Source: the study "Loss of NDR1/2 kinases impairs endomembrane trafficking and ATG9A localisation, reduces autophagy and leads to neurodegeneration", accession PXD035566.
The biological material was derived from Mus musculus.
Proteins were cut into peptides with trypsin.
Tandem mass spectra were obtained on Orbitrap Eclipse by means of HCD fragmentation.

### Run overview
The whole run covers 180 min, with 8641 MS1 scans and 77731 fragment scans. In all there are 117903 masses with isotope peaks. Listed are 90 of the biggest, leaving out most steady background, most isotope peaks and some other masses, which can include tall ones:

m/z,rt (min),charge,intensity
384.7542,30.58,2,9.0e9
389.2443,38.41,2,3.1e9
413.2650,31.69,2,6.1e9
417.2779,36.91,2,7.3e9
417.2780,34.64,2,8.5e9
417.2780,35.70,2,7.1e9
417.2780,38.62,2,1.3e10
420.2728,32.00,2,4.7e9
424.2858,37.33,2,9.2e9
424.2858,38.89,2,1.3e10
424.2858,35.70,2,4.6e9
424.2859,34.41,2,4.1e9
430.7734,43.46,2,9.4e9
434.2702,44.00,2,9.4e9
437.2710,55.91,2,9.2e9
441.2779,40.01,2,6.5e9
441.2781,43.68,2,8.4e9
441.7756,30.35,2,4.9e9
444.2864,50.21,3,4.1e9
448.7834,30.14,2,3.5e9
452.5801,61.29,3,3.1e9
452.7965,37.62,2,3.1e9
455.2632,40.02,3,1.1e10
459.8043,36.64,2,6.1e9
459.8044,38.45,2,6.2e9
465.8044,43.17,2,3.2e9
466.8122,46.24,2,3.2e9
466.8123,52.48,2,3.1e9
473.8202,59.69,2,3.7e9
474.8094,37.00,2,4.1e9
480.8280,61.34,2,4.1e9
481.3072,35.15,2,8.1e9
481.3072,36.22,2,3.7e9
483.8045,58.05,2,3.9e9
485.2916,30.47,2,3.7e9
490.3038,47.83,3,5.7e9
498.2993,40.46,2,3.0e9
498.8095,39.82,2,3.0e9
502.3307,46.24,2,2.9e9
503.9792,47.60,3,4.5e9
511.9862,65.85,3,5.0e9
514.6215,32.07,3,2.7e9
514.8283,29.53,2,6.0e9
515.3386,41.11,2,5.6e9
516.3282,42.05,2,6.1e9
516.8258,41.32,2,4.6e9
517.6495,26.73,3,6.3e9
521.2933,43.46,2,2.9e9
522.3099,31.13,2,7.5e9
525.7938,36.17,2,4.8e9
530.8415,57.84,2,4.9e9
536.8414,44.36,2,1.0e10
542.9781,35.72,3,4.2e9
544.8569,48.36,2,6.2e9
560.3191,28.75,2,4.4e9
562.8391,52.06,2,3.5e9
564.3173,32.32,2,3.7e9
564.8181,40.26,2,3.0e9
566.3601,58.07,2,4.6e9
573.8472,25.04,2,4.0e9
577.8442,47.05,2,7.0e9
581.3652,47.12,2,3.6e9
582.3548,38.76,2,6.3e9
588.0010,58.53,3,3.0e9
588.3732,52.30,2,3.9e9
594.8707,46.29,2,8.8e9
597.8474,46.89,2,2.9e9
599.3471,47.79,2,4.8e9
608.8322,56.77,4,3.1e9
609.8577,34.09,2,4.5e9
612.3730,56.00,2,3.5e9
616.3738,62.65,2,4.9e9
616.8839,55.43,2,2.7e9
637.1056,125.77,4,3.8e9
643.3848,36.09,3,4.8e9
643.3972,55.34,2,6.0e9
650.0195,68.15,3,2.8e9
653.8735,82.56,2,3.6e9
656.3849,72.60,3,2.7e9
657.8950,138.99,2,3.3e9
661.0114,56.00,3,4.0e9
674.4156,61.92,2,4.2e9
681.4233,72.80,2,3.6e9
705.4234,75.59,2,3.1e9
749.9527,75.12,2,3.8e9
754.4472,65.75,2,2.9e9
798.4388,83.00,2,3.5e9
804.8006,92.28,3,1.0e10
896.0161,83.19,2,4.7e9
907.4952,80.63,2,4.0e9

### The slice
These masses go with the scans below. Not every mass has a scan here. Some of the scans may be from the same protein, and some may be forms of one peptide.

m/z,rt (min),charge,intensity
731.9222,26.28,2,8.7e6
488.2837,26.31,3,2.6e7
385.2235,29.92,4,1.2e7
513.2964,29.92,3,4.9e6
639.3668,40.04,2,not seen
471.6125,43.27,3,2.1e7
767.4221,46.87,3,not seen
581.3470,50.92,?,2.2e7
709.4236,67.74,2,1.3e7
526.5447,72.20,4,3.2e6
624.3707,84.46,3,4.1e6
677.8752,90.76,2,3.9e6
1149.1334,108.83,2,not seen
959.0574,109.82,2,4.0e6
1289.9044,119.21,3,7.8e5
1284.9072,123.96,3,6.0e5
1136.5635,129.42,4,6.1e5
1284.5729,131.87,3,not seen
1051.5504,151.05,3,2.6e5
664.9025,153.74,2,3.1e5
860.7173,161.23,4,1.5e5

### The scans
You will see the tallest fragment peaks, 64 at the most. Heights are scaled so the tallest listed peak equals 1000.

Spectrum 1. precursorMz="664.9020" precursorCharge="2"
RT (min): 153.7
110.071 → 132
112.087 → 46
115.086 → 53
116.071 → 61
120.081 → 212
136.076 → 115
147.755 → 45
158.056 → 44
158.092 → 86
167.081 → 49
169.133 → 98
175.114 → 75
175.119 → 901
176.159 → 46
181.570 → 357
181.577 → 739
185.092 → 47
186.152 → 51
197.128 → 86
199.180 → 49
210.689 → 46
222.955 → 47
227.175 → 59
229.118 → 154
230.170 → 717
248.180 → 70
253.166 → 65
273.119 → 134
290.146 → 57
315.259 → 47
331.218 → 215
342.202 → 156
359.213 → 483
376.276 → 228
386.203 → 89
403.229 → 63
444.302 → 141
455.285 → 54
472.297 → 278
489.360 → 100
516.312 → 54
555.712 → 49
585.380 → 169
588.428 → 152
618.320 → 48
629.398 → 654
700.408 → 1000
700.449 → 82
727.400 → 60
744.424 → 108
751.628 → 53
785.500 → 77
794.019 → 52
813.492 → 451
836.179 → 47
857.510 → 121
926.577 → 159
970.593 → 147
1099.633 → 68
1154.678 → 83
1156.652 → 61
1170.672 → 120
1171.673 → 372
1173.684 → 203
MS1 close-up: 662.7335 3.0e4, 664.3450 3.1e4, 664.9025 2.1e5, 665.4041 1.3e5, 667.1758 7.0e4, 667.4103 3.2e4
Peak identities: [(700.41, "b4"), (175.12, "y1"), (230.17, "whole tag"), (629.40, "y5"), (359.21, "b1"), (813.49, "b5"), (331.22, "a1"), (926.58, "b6"), (342.20, "int(VLE)"), (229.12, "int(LD)"), (970.59, "y8"), (273.12, "y2-NH3"), (386.20, "y3-NH3"), (158.09, "y1-NH3"), (1154.68, "b8"), (785.50, "a5"), (403.23, "y3"), (227.18, "int(LL)"), (290.15, "y2"), (455.29, "int(VLEL)"), (516.31, "y4"), (199.18, "int(LL-CO)"), (112.09, "imm(R-NH3)")]
Possible peptides:
  (tmt)-EVLELLLDR, 0.70
  (tmt)-ELVELLLDR, 0.25
The order of two neighbouring residues is in doubt.
Protein: Ral guanine nucleotide dissociation stimulator-like 1 (Rgl1, Q60695), if the peptide is right

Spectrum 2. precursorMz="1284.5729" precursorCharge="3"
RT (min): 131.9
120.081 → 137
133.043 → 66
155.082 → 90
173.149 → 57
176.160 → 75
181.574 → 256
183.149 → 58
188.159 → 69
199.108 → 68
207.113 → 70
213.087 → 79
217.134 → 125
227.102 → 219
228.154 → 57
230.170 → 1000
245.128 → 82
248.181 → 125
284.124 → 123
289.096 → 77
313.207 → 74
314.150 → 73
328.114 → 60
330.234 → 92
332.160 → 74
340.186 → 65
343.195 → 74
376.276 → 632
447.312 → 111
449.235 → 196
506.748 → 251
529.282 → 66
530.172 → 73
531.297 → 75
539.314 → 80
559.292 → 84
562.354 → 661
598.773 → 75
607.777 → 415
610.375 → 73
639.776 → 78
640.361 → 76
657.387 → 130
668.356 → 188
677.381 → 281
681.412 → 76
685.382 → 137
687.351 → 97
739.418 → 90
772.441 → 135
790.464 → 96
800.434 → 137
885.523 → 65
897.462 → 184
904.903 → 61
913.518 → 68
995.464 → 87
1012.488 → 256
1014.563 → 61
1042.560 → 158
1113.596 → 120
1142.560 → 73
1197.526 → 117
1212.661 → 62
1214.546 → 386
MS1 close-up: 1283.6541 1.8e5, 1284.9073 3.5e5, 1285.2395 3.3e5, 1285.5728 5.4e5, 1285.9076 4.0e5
Peak identities: [(230.17, "whole tag"), (562.35, "y2"), (376.28, "y1"), (1214.55, "b9-CH4SO"), (677.38, "y3"), (1012.49, "b7-CH4SO"), (897.46, "b6-CH4SO"), (120.08, "imm(F)"), (685.38, "b4-CH4SO"), (284.12, "int(GPE)"), (790.46, "y4"), (559.29, "y7-H2O++"), (639.78, "b9++"), (332.16, "int(PFS)"), (530.17, "int(PDDSD)"), (314.15, "int(PFS-H2O)"), (133.04, "imm(C(cam))"), (340.19, "int(PEI)"), (328.11, "int(PDD)")]
Possible peptides:
  (tmt)-M(ox)RSEPDDSDPFSFDGPEIMGC(cam)TGC(cam)QIDWK(tmt), 0.50
  (tmt)-MRSEPDDSDPFSFDGPEIM(ox)GC(cam)TGC(cam)QIDWK(tmt), 0.10
Too few site-determining ions to place the modification firmly.
Protein: Nucleosome assembly protein 1-like 1 (Nap1l1, P28656), if the peptide is right

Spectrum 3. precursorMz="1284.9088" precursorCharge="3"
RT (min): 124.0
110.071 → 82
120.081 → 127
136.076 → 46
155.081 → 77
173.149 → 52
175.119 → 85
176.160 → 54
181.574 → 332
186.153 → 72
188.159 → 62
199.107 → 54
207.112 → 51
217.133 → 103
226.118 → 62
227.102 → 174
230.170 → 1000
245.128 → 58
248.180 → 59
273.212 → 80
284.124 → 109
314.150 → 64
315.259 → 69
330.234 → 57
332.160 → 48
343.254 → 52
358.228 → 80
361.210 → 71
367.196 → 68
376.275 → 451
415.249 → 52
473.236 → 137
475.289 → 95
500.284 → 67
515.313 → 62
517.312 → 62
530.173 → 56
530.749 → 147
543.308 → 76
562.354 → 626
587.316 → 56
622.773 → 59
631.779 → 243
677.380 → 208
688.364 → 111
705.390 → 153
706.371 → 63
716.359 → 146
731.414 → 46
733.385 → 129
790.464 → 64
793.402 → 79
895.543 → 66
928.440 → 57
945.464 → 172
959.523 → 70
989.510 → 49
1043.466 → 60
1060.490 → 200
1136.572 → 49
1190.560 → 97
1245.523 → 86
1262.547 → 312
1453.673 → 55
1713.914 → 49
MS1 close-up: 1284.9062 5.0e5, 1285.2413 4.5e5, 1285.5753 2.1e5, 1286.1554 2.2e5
Peak identities: [(230.17, "whole tag"), (562.35, "y2"), (376.28, "y1"), (1262.55, "b9"), (631.78, "b9++"), (677.38, "y3"), (1060.49, "b7"), (227.10, "int(EP)"), (945.46, "b6"), (705.39, "a4"), (530.75, "b7++"), (716.36, "b4-NH3"), (473.24, "b6++"), (733.39, "b4"), (120.08, "imm(F)"), (284.12, "int(GPE)"), (217.13, "int(PF-CO)"), (1245.52, "b9-NH3"), (155.08, "int(GP)"), (361.21, "b1"), (367.20, "b4++"), (500.28, "b2-NH3"), (314.15, "int(PFS-H2O)"), (790.46, "y4"), (517.31, "b2"), (1043.47, "b7-NH3"), (622.77, "b9-H2O++"), (245.13, "int(PF)"), (928.44, "b6-NH3"), (530.17, "int(PDDSD)"), (587.32, "b3-NH3"), (1453.67, "y10"), (199.11, "int(EP-CO)"), (332.16, "int(PFS)")]
Possible peptides:
  (tmt)-MRSEPDDSDPFSFDGPEIM(ox)GC(cam)TGC(cam)QIDWK(tmt) isolated at M+1, 0.85
Protein: Nucleosome assembly protein 1-like 1 (Nap1l1, P28656)

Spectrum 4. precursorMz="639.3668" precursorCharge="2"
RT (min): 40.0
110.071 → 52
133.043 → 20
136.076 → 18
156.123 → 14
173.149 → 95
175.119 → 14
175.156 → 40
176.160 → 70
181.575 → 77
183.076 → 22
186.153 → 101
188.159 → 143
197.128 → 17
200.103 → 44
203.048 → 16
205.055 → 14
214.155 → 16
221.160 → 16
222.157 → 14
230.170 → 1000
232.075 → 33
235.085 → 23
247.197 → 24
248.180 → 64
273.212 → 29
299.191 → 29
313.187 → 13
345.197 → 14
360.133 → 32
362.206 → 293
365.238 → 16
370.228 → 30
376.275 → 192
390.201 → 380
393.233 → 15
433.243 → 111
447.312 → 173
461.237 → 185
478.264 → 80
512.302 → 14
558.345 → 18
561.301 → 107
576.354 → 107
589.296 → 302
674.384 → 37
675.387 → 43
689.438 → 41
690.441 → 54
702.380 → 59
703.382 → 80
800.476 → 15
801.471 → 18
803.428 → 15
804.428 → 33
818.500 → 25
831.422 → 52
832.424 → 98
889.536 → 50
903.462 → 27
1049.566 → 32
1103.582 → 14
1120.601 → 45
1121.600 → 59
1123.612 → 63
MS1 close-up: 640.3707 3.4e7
Peak identities: [(230.17, "whole tag"), (390.20, "b1"), (589.30, "b3"), (362.21, "a1"), (376.28, "y1"), (461.24, "b2"), (447.31, "y2"), (433.24, "a2"), (576.35, "y3"), (561.30, "a3"), (702.38, "b4"), (831.42, "b5"), (200.10, "int(AQ)"), (689.44, "y4"), (674.38, "a4"), (133.04, "imm(C(cam))"), (558.35, "y3-H2O"), (800.48, "y5-NH3"), (803.43, "a5"), (313.19, "int(AQI)")]
Possible peptides:
  (tmt)-C(cam)AQIEAK(tmt), 0.99
Protein: Nucleosome assembly protein 1-like 1 (Nap1l1, P28656)

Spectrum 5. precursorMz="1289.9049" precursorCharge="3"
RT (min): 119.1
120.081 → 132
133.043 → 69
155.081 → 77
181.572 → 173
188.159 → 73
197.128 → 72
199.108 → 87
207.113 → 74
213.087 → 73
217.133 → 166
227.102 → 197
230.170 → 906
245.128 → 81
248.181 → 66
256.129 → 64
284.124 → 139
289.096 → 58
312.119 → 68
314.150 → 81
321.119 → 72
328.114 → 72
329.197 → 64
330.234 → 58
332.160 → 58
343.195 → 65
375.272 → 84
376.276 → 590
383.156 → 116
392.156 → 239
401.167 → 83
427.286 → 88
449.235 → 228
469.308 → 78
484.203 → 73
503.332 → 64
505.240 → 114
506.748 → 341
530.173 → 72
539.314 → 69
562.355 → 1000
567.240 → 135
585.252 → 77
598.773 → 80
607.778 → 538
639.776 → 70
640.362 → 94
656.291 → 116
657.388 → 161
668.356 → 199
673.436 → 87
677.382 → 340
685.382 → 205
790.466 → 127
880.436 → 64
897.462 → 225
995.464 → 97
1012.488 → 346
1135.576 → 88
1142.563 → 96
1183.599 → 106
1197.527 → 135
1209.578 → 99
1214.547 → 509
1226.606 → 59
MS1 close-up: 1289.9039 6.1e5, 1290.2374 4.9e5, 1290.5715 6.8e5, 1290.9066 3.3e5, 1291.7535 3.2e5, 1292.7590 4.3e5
Peak identities: [(562.36, "y2"), (230.17, "whole tag"), (376.28, "y1"), (1214.55, "b9-CH4SO"), (1012.49, "b7-CH4SO"), (677.38, "y3"), (897.46, "b6-CH4SO"), (685.38, "b4-CH4SO"), (284.12, "int(GPE)"), (120.08, "imm(F)"), (790.47, "y4"), (1135.58, "y7"), (314.15, "int(PFS-H2O)"), (469.31, "b2-CH4SO"), (328.11, "int(PDD)"), (530.17, "int(PDDSD)"), (639.78, "b9++"), (133.04, "imm(C(cam))"), (332.16, "int(PFS)")]
Possible peptides:
  (tmt)-M(ox)RSEPDDSDPFSFDGPEIM(ox)GC(cam)TGC(cam)QIDWK(tmt), 0.60
Protein: Nucleosome assembly protein 1-like 1 (Nap1l1, P28656), if the peptide is right

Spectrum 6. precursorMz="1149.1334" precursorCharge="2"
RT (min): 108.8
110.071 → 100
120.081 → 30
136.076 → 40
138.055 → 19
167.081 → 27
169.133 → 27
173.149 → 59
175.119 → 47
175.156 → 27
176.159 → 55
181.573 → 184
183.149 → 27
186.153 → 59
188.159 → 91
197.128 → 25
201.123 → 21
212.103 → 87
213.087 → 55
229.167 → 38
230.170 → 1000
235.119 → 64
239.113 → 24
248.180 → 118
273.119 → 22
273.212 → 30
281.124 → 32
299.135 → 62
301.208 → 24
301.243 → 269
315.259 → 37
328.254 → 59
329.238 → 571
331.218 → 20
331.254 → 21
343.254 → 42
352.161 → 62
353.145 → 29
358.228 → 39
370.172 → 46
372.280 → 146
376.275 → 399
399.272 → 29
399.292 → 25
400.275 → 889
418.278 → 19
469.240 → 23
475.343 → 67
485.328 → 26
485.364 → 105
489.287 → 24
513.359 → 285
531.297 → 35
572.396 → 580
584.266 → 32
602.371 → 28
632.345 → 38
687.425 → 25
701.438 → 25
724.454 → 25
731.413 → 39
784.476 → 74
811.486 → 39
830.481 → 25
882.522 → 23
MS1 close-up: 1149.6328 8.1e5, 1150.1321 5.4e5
Peak identities: [(230.17, "whole tag"), (400.28, "b2"), (572.40, "y3"), (329.24, "b1"), (376.28, "y1"), (513.36, "b3"), (301.24, "a1"), (372.28, "a2"), (485.36, "a3"), (212.10, "int(PN)"), (784.48, "y5"), (475.34, "y2"), (299.14, "int(PNS)"), (213.09, "int(PD)"), (370.17, "int(PNSA)"), (811.49, "b6"), (281.12, "int(PNS-H2O)"), (584.27, "int(PNSAVD)"), (169.13, "int(PV-CO)"), (687.43, "y4"), (197.13, "int(PV)"), (724.45, "b5"), (882.52, "b7"), (469.24, "int(PNSAV)"), (273.12, "int(NSA)")]
Possible peptides:
  (tmt)-VAIPNSAVDC(cam)SGLPDPVK(tmt), 0.99
Protein: Endosome/lysosome-associated apoptosis and autophagy regulator family member 2 (Elapor2, Q3UZV7)

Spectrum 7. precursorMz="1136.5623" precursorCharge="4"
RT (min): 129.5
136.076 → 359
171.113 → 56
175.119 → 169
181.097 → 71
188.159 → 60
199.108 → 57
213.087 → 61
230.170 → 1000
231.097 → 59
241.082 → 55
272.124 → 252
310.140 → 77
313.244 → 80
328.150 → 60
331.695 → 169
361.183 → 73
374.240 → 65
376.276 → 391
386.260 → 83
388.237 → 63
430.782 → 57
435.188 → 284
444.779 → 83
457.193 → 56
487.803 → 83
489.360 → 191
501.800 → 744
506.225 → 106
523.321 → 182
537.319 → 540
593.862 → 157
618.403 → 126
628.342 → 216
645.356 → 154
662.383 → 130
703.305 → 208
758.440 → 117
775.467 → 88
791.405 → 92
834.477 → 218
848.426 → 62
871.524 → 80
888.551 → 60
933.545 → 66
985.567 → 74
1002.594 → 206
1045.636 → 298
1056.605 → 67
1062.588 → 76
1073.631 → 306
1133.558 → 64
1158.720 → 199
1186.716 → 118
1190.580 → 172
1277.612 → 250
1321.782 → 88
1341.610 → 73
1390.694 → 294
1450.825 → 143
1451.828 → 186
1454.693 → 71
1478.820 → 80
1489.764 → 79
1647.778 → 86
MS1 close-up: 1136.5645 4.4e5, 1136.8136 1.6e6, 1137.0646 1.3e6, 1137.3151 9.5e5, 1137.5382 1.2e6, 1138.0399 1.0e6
Peak identities: [(230.17, "whole tag"), (501.80, "b6++"), (537.32, "b7++"), (376.28, "y1"), (136.08, "imm(Y)"), (1073.63, "b7"), (1045.64, "a7"), (834.48, "y5"), (1002.59, "b6"), (1158.72, "a8"), (489.36, "y2"), (1451.83, "a10 iso1"), (331.70, "b3++"), (593.86, "b8++"), (645.36, "b3-NH3"), (1450.83, "a10"), (662.38, "b3"), (618.40, "y3"), (1186.72, "b8"), (758.44, "b4-NH3"), (775.47, "b4"), (1647.78, "y12"), (444.78, "b5++"), (1478.82, "b10"), (871.52, "b5-NH3"), (310.14, "int(EPT-H2O)"), (1062.59, "y7"), (985.57, "b6-NH3"), (181.10, "int(PT-H2O)"), (1056.61, "b7-NH3"), (933.55, "y6"), (388.24, "b4++"), (213.09, "int(PD)"), (888.55, "b5"), (328.15, "int(EPT)"), (231.10, "int(TE)"), (199.11, "int(PT)"), (457.19, "int(EPTE)"), (171.11, "int(PT-CO)")]
Possible peptides:
  (tmt)-RFEIINAIYEPTEEEC(cam)EWK(tmt)PDEEDEVSEELK(tmt), 0.90
Protein: Nucleosome assembly protein 1-like 1 (Nap1l1, P28656)

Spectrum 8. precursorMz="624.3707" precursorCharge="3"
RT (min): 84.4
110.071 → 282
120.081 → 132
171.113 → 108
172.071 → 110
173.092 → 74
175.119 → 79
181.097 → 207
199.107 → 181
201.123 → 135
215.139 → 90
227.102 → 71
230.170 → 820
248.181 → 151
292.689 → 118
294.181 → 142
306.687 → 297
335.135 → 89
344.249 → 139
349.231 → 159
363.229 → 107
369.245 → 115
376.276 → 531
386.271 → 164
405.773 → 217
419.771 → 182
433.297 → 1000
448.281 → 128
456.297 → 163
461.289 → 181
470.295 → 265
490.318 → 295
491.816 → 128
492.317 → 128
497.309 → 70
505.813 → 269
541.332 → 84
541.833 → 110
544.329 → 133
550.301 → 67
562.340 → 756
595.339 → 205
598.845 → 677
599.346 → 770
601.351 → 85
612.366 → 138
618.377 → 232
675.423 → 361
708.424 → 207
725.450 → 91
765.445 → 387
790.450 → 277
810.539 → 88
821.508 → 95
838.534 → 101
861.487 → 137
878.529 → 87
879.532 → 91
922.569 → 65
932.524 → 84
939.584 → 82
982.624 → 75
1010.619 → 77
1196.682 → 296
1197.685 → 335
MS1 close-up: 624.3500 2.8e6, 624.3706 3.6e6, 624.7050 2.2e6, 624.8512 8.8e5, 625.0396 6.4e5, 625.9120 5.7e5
Peak identities: [(433.30, "y2"), (230.17, "whole tag"), (599.35, "b9++ iso1"), (562.34, "y3"), (598.85, "b9++"), (376.28, "y1"), (675.42, "y4"), (1197.69, "b9 iso1"), (306.69, "b3++"), (1196.68, "b9"), (790.45, "y5"), (505.81, "b7++"), (470.30, "b6++"), (708.42, "b4-NH3"), (595.34, "b3-NH3"), (419.77, "b5++"), (199.11, "int(PE-CO)"), (461.29, "b6-H2O++"), (386.27, "b1"), (612.37, "b3"), (861.49, "y6"), (544.33, "y3-H2O"), (541.83, "b8++ iso1"), (363.23, "b4++"), (838.53, "b5"), (821.51, "b5-NH3"), (725.45, "b4"), (215.14, "int(LT)"), (810.54, "a5"), (541.33, "b8++"), (932.52, "y7"), (939.58, "b6"), (1010.62, "b7"), (982.62, "a7"), (173.09, "int(TA)"), (227.10, "int(PE)")]
Possible peptides:
  (tmt)-RPELLTAADLEGK(tmt), 0.99
Protein: Protein arginine N-methyltransferase 7 (Prmt7, Q922X9)

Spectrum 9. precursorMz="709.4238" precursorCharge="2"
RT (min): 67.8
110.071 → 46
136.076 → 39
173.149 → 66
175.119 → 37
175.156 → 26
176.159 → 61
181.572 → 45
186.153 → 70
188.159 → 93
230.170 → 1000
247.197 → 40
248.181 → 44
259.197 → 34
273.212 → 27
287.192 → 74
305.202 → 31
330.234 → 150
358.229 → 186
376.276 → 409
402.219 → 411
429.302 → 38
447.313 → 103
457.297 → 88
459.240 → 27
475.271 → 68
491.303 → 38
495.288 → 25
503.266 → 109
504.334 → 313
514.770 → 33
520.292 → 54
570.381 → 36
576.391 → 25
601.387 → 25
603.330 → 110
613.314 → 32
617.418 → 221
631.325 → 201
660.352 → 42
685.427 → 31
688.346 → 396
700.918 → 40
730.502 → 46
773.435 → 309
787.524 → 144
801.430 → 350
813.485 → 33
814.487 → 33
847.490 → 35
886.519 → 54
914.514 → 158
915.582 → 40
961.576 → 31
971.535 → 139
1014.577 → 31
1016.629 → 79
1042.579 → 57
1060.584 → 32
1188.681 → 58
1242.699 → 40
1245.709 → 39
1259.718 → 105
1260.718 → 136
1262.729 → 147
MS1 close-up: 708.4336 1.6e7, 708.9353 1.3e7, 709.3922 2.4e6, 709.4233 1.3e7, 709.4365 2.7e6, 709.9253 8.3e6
Peak identities: [(230.17, "whole tag"), (402.22, "b2"), (376.28, "y1"), (688.35, "b5"), (801.43, "b6"), (504.33, "y3"), (773.44, "a6"), (617.42, "y4"), (631.33, "b4"), (914.51, "b7"), (787.52, "y6"), (971.54, "b8"), (603.33, "a4"), (503.27, "b3"), (447.31, "y2"), (1016.63, "y8"), (287.19, "b1"), (475.27, "a3"), (1042.58, "b9"), (886.52, "a7"), (730.50, "y5"), (660.35, "a5"), (915.58, "y7"), (429.30, "y2-H2O"), (259.20, "a1"), (613.31, "b4-H2O"), (1014.58, "a9")]
Possible peptides:
  (tmt)-GDTQGLLGAK(tmt), 0.99
Protein: SURP and G-patch domain-containing protein 2 (Sugp2, Q8CH09)

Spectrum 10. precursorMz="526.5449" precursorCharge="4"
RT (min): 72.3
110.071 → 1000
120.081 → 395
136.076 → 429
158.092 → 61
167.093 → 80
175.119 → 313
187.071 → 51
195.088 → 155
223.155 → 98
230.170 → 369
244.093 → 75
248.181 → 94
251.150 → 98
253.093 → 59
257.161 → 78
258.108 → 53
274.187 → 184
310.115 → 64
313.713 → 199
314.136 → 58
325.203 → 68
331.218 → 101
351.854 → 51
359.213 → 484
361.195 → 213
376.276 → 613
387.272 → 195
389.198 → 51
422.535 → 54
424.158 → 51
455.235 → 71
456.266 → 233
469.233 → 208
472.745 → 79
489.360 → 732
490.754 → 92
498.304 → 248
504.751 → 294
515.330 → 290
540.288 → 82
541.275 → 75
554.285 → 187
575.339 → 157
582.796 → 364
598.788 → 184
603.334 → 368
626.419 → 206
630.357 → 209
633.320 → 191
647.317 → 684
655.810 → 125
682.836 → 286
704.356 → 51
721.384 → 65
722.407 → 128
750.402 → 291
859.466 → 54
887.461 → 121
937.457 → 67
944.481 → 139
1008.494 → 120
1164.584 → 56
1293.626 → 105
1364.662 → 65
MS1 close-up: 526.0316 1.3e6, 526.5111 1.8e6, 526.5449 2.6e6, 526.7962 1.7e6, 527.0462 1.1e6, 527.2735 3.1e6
Peak identities: [(110.07, "imm(H)"), (489.36, "y2"), (647.32, "b10++"), (376.28, "y1"), (136.08, "imm(Y)"), (230.17, "whole tag"), (582.80, "b9++"), (504.75, "b7++"), (682.84, "b11++"), (361.20, "b4++"), (469.23, "b6++"), (626.42, "y3"), (313.71, "y3++"), (554.29, "b8++"), (575.34, "y9-NH3++"), (1008.49, "b7"), (1293.63, "b10"), (251.15, "int(LH)"), (223.16, "int(LH-CO)"), (937.46, "b6"), (1364.66, "b11"), (721.38, "b4"), (1164.58, "b9"), (258.11, "int(GEA)"), (704.36, "b4-NH3"), (187.07, "int(GE)")]
Possible peptides:
  (tmt)-RYGDSEAVGEALHLK(tmt), 0.99
Protein: SURP and G-patch domain-containing protein 2 (Sugp2, Q8CH09)
Probably co-isolated: (tmt)-EPFFHGHDNYDQLVR, charge 4, m/z 526.51; its peaks: y1 175.12, y2 274.19, y3 387.27, b2 456.27, y4 515.33, b3 603.33, y5 630.36, b4 750.40, b5 887.46, b6 944.48

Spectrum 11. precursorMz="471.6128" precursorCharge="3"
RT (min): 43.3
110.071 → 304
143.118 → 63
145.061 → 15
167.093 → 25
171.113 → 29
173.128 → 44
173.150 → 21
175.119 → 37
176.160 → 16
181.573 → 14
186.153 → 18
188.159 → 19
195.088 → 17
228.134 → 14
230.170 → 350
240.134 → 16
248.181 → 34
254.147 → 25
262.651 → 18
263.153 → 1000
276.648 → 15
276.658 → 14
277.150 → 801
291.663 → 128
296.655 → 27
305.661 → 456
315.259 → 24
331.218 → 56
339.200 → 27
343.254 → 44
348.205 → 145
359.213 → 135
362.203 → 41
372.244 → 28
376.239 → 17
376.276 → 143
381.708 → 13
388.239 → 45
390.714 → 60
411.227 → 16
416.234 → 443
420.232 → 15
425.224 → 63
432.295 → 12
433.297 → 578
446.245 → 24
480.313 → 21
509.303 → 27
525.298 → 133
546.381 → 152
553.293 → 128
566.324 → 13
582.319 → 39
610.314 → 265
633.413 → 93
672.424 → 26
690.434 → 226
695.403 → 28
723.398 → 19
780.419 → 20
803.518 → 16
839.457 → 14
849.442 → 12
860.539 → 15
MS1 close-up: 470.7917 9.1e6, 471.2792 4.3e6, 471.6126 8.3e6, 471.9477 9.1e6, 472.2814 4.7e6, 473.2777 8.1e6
Peak identities: [(277.15, "b3++"), (433.30, "y2"), (305.66, "b4++"), (416.23, "b2"), (230.17, "whole tag"), (110.07, "imm(H)"), (610.31, "b4"), (690.43, "y5"), (546.38, "y3"), (376.28, "y1"), (359.21, "b1"), (525.30, "a3"), (553.29, "b3"), (633.41, "y4"), (143.12, "int(GL-CO)"), (425.22, "b7-H2O++"), (390.71, "b6++"), (331.22, "a1"), (388.24, "a2"), (362.20, "b5++"), (582.32, "a4"), (171.11, "int(GL)"), (695.40, "a5"), (296.66, "b4-H2O++"), (672.42, "y5-H2O"), (167.09, "int(GH-CO)"), (780.42, "b6"), (723.40, "b5"), (195.09, "int(GH)"), (803.52, "y6"), (145.06, "int(GS)"), (860.54, "y7"), (228.13, "int(GLG)"), (381.71, "b6-H2O++"), (849.44, "b7-H2O")]
Possible peptides:
  (tmt)-EGHGLGSLGK(tmt), 0.99
Protein: SURP and G-patch domain-containing protein 2 (Sugp2, Q8CH09)

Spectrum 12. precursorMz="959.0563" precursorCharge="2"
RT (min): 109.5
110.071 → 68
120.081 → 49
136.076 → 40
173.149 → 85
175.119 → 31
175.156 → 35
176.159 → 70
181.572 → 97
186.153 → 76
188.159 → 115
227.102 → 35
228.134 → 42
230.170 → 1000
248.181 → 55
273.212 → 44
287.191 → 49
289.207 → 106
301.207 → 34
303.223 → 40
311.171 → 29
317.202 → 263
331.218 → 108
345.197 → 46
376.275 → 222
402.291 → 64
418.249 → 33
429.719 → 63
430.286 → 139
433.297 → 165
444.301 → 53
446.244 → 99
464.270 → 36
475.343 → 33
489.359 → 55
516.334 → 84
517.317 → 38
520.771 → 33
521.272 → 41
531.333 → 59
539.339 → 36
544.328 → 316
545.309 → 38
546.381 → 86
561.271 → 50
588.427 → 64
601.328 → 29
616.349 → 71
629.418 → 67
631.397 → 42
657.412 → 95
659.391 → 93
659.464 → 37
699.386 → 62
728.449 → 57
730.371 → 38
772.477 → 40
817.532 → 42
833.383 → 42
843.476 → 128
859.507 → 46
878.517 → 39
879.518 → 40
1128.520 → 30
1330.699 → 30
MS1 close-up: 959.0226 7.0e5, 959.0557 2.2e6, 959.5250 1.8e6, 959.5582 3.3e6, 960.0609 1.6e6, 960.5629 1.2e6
Peak identities: [(230.17, "whole tag"), (544.33, "b3"), (317.20, "b1"), (376.28, "y1"), (433.30, "y2"), (430.29, "b2"), (843.48, "b6"), (289.21, "a1"), (657.41, "b4"), (546.38, "y3"), (516.33, "a3"), (629.42, "a4"), (402.29, "a2"), (728.45, "b5"), (817.53, "y6"), (659.46, "y4")]
Possible peptides:
  (tmt)-SLNIADQEGTLLGK(tmt), 0.99
Protein: SURP and G-patch domain-containing protein 2 (Sugp2, Q8CH09)

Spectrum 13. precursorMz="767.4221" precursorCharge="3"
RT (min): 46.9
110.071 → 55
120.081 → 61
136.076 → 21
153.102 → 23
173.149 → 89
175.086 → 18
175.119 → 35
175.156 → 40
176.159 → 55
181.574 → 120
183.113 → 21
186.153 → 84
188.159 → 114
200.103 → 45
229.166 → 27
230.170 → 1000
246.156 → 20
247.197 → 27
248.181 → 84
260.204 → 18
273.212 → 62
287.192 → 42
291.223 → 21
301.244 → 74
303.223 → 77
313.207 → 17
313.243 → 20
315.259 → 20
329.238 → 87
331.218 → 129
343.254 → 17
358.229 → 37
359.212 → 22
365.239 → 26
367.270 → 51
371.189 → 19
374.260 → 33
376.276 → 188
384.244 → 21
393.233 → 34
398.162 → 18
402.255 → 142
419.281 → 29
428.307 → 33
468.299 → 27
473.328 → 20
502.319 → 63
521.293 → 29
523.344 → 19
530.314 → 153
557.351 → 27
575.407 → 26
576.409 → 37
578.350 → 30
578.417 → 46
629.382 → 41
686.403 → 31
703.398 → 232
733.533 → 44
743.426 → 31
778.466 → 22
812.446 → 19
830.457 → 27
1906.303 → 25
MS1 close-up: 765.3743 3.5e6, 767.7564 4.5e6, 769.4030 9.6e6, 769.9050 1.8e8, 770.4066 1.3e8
Peak identities: [(230.17, "whole tag"), (376.28, "y1"), (530.31, "b3"), (402.26, "b2"), (331.22, "b1"), (303.22, "a1"), (502.32, "a3"), (120.08, "imm(F)"), (367.27, "y2++"), (733.53, "y2"), (629.38, "b4"), (374.26, "a2"), (743.43, "b6"), (686.40, "b5"), (830.46, "b7"), (468.30, "y4++"), (384.24, "b2-H2O"), (812.45, "b7-H2O")]
Possible peptides:
  (tmt)-TAQVGGSFSGQDSDK(tmt)K(tmt) isolated at M+1, 0.99
Protein: Inositol 1,4,5-trisphosphate-gated calcium channel ITPR2 (Itpr2, Q9Z329)

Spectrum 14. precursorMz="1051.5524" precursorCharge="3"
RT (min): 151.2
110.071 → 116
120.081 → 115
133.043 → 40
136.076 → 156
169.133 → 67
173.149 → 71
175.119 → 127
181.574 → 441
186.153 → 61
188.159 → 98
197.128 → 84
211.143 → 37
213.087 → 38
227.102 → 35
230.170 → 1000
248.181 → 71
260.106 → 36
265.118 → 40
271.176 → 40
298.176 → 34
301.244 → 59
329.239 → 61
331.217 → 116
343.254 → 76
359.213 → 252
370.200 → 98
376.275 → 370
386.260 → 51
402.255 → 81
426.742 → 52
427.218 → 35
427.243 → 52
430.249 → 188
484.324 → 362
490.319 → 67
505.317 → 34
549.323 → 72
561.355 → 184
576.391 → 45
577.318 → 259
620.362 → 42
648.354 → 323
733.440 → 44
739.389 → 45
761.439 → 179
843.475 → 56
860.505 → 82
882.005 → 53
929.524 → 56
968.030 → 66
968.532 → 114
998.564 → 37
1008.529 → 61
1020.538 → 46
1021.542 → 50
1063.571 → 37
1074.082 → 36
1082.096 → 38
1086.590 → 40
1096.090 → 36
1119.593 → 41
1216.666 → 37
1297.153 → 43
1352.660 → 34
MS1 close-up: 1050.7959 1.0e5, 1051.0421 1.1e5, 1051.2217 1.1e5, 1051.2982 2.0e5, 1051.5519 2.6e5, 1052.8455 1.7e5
Peak identities: [(230.17, "whole tag"), (376.28, "y1"), (648.35, "b4"), (577.32, "b3"), (359.21, "b1"), (430.25, "b2"), (561.36, "y3"), (761.44, "b5"), (331.22, "a1"), (120.08, "imm(F)"), (860.51, "b6"), (402.26, "a2"), (549.32, "a3"), (490.32, "y2"), (1008.53, "y7"), (1021.54, "b7 iso1"), (1020.54, "b7"), (733.44, "a5"), (620.36, "a4"), (133.04, "imm(C(cam))"), (1216.67, "b9"), (427.22, "int(PLSE)"), (298.18, "int(PLS)")]
Possible peptides:
  (tmt)-EAFAIVC(cam)VPLSEVRDLDFANDANK(tmt) isolated at M+1, 0.98
Protein: Inositol 1,4,5-trisphosphate-gated calcium channel ITPR2 (Itpr2, Q9Z329)

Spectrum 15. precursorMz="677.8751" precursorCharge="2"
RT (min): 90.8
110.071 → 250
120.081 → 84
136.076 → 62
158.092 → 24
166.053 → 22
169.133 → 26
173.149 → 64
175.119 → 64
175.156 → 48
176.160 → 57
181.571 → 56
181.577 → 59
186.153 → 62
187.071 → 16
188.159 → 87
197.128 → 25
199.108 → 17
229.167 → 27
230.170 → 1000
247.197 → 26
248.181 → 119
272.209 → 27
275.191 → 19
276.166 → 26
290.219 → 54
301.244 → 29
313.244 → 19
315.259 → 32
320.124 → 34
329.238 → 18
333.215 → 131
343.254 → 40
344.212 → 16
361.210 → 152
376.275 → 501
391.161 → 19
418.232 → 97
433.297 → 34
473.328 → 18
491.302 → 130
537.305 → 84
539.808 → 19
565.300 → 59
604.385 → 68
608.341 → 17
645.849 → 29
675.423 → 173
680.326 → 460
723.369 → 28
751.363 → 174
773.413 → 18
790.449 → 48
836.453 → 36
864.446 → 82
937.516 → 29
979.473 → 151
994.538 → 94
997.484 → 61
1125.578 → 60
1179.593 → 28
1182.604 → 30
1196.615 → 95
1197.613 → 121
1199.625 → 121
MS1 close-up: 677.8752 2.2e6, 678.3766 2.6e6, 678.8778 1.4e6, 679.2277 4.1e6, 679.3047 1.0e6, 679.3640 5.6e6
Peak identities: [(230.17, "whole tag"), (376.28, "y1"), (680.33, "b4"), (751.36, "b5"), (675.42, "y4"), (361.21, "b1"), (979.47, "b7"), (333.22, "a1"), (491.30, "y2"), (418.23, "b2"), (994.54, "y7"), (537.31, "a3"), (120.08, "imm(F)"), (864.45, "b6"), (604.39, "y3"), (565.30, "b3"), (790.45, "y5"), (836.45, "a6"), (320.12, "int(GFD)"), (937.52, "y6"), (723.37, "a5"), (391.16, "int(GFDA)"), (187.07, "int(DA)")]
Possible peptides:
  (tmt)-MGFDAIDK(tmt), 0.99
Protein: SURP and G-patch domain-containing protein 2 (Sugp2, Q8CH09)

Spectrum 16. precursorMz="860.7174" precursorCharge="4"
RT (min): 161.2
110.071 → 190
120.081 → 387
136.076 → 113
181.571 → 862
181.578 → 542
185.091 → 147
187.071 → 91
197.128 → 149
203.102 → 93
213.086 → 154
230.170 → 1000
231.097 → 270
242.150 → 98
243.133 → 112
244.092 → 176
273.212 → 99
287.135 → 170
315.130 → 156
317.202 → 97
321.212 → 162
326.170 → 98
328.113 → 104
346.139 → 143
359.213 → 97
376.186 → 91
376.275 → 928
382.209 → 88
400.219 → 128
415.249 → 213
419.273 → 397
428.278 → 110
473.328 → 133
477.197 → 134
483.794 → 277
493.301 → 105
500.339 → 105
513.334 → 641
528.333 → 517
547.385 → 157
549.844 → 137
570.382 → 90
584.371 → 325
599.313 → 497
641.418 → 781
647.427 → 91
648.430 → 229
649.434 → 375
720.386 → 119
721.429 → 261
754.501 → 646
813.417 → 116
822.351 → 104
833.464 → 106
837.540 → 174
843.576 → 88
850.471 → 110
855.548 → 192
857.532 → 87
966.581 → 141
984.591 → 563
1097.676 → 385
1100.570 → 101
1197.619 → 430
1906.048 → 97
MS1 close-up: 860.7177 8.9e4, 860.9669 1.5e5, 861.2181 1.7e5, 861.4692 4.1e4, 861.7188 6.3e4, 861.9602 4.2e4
Peak identities: [(230.17, "whole tag"), (376.28, "y1"), (641.42, "b4"), (754.50, "b5"), (513.33, "y2"), (984.59, "b7"), (528.33, "b3"), (599.31, "y8++"), (1197.62, "y8"), (120.08, "imm(F)"), (1097.68, "b8"), (584.37, "y3"), (231.10, "int(TE)"), (721.43, "y4"), (415.25, "b2"), (855.55, "b6"), (110.07, "imm(H)"), (244.09, "int(GEG)"), (837.54, "b6-H2O"), (315.13, "int(GEGA)"), (213.09, "int(TE-H2O)"), (185.09, "int(PS)"), (966.58, "b7-H2O"), (477.20, "int(PSYE)"), (136.08, "imm(Y)"), (243.13, "int(EL)"), (850.47, "y5"), (500.34, "a3"), (1100.57, "y7"), (273.21, "a1"), (242.15, "int(GAL)"), (203.10, "int(TE-CO)"), (187.07, "int(GE)"), (376.19, "int(LFD)")]
Possible peptides:
  (tmt)-ANILITELFDTELIGEGALPSYEHAHK(tmt), 0.99
Protein: Protein arginine N-methyltransferase 7 (Prmt7, Q922X9)

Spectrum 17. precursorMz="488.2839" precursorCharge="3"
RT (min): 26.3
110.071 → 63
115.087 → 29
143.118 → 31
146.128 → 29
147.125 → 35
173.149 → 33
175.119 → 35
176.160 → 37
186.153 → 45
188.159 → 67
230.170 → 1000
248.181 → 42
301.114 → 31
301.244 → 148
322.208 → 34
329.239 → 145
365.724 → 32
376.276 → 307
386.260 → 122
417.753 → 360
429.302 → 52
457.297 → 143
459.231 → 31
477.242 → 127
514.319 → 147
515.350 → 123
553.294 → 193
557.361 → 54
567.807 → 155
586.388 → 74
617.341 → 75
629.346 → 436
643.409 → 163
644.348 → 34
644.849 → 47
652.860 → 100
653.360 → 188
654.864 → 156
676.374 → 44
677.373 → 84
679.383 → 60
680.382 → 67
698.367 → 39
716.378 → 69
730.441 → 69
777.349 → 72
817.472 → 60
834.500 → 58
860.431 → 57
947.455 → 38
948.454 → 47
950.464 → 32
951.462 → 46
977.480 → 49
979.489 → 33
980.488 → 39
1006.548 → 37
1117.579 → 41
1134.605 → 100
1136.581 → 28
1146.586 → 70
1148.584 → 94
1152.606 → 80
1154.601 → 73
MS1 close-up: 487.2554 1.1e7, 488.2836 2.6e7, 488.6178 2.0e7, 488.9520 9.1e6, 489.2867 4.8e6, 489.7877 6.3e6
Peak identities: [(230.17, "whole tag"), (629.35, "b5"), (417.75, "y6++"), (376.28, "y1"), (643.41, "y4-NH3"), (567.81, "y10++"), (301.24, "a1"), (514.32, "b4"), (329.24, "b1"), (457.30, "b3"), (515.35, "y2-NH3"), (386.26, "b2"), (1134.61, "y10"), (586.39, "y3-NH3"), (716.38, "b6"), (730.44, "y5-NH3"), (817.47, "y6-NH3"), (834.50, "y6"), (860.43, "b8"), (429.30, "a3"), (1117.58, "y10-NH3"), (698.37, "b6-H2O"), (1006.55, "y8"), (322.21, "y4-NH3++"), (365.72, "y5-NH3++"), (301.11, "int(GAGD)")]
Possible peptides:
  (tmt)-VGAGDSSGARK(tmt), 0.99
Protein: Very-long-chain (3R)-3-hydroxyacyl-CoA dehydratase 2 (Hacd2, Q9D3B1)

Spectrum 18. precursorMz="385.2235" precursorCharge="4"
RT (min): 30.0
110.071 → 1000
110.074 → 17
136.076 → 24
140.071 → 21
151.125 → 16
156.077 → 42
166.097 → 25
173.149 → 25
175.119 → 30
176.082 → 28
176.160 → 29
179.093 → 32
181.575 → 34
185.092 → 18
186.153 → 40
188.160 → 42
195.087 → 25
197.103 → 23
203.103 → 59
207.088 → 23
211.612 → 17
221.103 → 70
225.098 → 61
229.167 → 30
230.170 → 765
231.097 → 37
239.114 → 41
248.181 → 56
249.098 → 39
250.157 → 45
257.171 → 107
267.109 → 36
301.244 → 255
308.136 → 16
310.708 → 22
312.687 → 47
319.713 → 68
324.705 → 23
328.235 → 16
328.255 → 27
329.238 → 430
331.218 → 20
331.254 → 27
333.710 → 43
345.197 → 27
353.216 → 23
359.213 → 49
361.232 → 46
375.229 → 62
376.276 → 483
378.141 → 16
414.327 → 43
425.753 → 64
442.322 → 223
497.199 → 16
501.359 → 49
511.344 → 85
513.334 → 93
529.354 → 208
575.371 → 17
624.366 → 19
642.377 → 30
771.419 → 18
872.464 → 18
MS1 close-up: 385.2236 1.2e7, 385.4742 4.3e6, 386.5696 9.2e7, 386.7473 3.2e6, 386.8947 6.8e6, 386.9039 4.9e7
Peak identities: [(110.07, "imm(H)"), (230.17, "whole tag"), (376.28, "y1"), (329.24, "b1"), (301.24, "a1"), (442.32, "b2"), (529.35, "b3"), (257.17, "y2++"), (513.33, "y2"), (511.34, "b3-H2O"), (221.10, "int(HT-H2O)"), (375.23, "b5-H2O++"), (225.10, "int(SH)"), (203.10, "int(TE-CO)"), (501.36, "a3"), (312.69, "y3-H2O++"), (333.71, "b4++"), (414.33, "a2"), (239.11, "int(HT)"), (249.10, "int(EH-H2O)"), (231.10, "int(TE)"), (267.11, "int(EH)"), (642.38, "y3"), (197.10, "int(SH-CO)"), (324.71, "b4-H2O++"), (207.09, "int(SH-H2O)"), (624.37, "y3-H2O"), (872.46, "y5"), (771.42, "y4"), (497.20, "int(HTEE)")]
Possible peptides:
  (tmt)-VLSHTEEHK(tmt), 0.99
Protein: Very-long-chain (3R)-3-hydroxyacyl-CoA dehydratase 2 (Hacd2, Q9D3B1)

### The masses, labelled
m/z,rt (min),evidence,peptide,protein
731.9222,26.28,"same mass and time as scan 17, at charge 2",(tmt)-VGAGDSSGARK(tmt),Hacd2
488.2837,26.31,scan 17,(tmt)-VGAGDSSGARK(tmt),Hacd2
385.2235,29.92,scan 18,(tmt)-VLSHTEEHK(tmt),Hacd2
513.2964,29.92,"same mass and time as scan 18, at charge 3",(tmt)-VLSHTEEHK(tmt),Hacd2
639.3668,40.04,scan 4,(tmt)-C(cam)AQIEAK(tmt),Nap1l1
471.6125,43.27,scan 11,(tmt)-EGHGLGSLGK(tmt),Sugp2
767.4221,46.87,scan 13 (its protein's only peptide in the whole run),(tmt)-TAQVGGSFSGQDSDK(tmt)K(tmt) isolated at M+1,Itpr2 (rests on one peptide)
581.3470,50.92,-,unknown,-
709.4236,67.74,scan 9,(tmt)-GDTQGLLGAK(tmt),Sugp2
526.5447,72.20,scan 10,(tmt)-RYGDSEAVGEALHLK(tmt),Sugp2
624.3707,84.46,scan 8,(tmt)-RPELLTAADLEGK(tmt),Prmt7
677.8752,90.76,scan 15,(tmt)-MGFDAIDK(tmt),Sugp2
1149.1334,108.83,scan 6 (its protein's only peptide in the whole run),(tmt)-VAIPNSAVDC(cam)SGLPDPVK(tmt),Elapor2 (rests on one peptide)
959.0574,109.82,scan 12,(tmt)-SLNIADQEGTLLGK(tmt),Sugp2
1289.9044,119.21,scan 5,(tmt)-M(ox)RSEPDDSDPFSFDGPEIM(ox)GC(cam)TGC(cam)QIDWK(tmt) (uncertain),"Nap1l1, if the peptide is right"
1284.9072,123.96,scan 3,(tmt)-MRSEPDDSDPFSFDGPEIM(ox)GC(cam)TGC(cam)QIDWK(tmt) isolated at M+1,Nap1l1
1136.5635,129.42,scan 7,(tmt)-RFEIINAIYEPTEEEC(cam)EWK(tmt)PDEEDEVSEELK(tmt),Nap1l1
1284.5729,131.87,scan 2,(tmt)-M(ox)RSEPDDSDPFSFDGPEIMGC(cam)TGC(cam)QIDWK(tmt) (uncertain),"Nap1l1, if the peptide is right"
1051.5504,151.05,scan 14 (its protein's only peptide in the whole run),(tmt)-EAFAIVC(cam)VPLSEVRDLDFANDANK(tmt) isolated at M+1,Itpr2 (rests on one peptide)
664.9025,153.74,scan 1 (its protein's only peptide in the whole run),(tmt)-EVLELLLDR (uncertain),"Rgl1, if the peptide is right (rests on one peptide)"
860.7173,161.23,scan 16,(tmt)-ANILITELFDTELIGEGALPSYEHAHK(tmt),Prmt7

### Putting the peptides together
- Scans 3, 4 and 7: 3 peptides of Nucleosome assembly protein 1-like 1 (Nap1l1, P28656). These scans cover residues 88-94, 117-147 and 235-263 of its 391 residues. Scans 2 and 5 may belong here too.
- Scans 8 and 16: 2 peptides of Protein arginine N-methyltransferase 7 (Prmt7, Q922X9). These scans cover residues 138-164 and 458-470 of its 692 residues.
- Scans 9, 10, 11, 12 and 15: 5 peptides of SURP and G-patch domain-containing protein 2 (Sugp2, Q8CH09). These scans cover residues 21-35, 206-229, 304-311 and 1011-1020 of its 1067 residues.
- Scans 13 and 14: 2 peptides of Inositol 1,4,5-trisphosphate-gated calcium channel ITPR2 (Itpr2, Q9Z329). These scans cover residues 427-450 and 1723-1738 of its 2701 residues.
- Scans 17 and 18: 2 peptides of Very-long-chain (3R)-3-hydroxyacyl-CoA dehydratase 2 (Hacd2, Q9D3B1). These scans cover residues 20-30 and 243-251 of its 254 residues.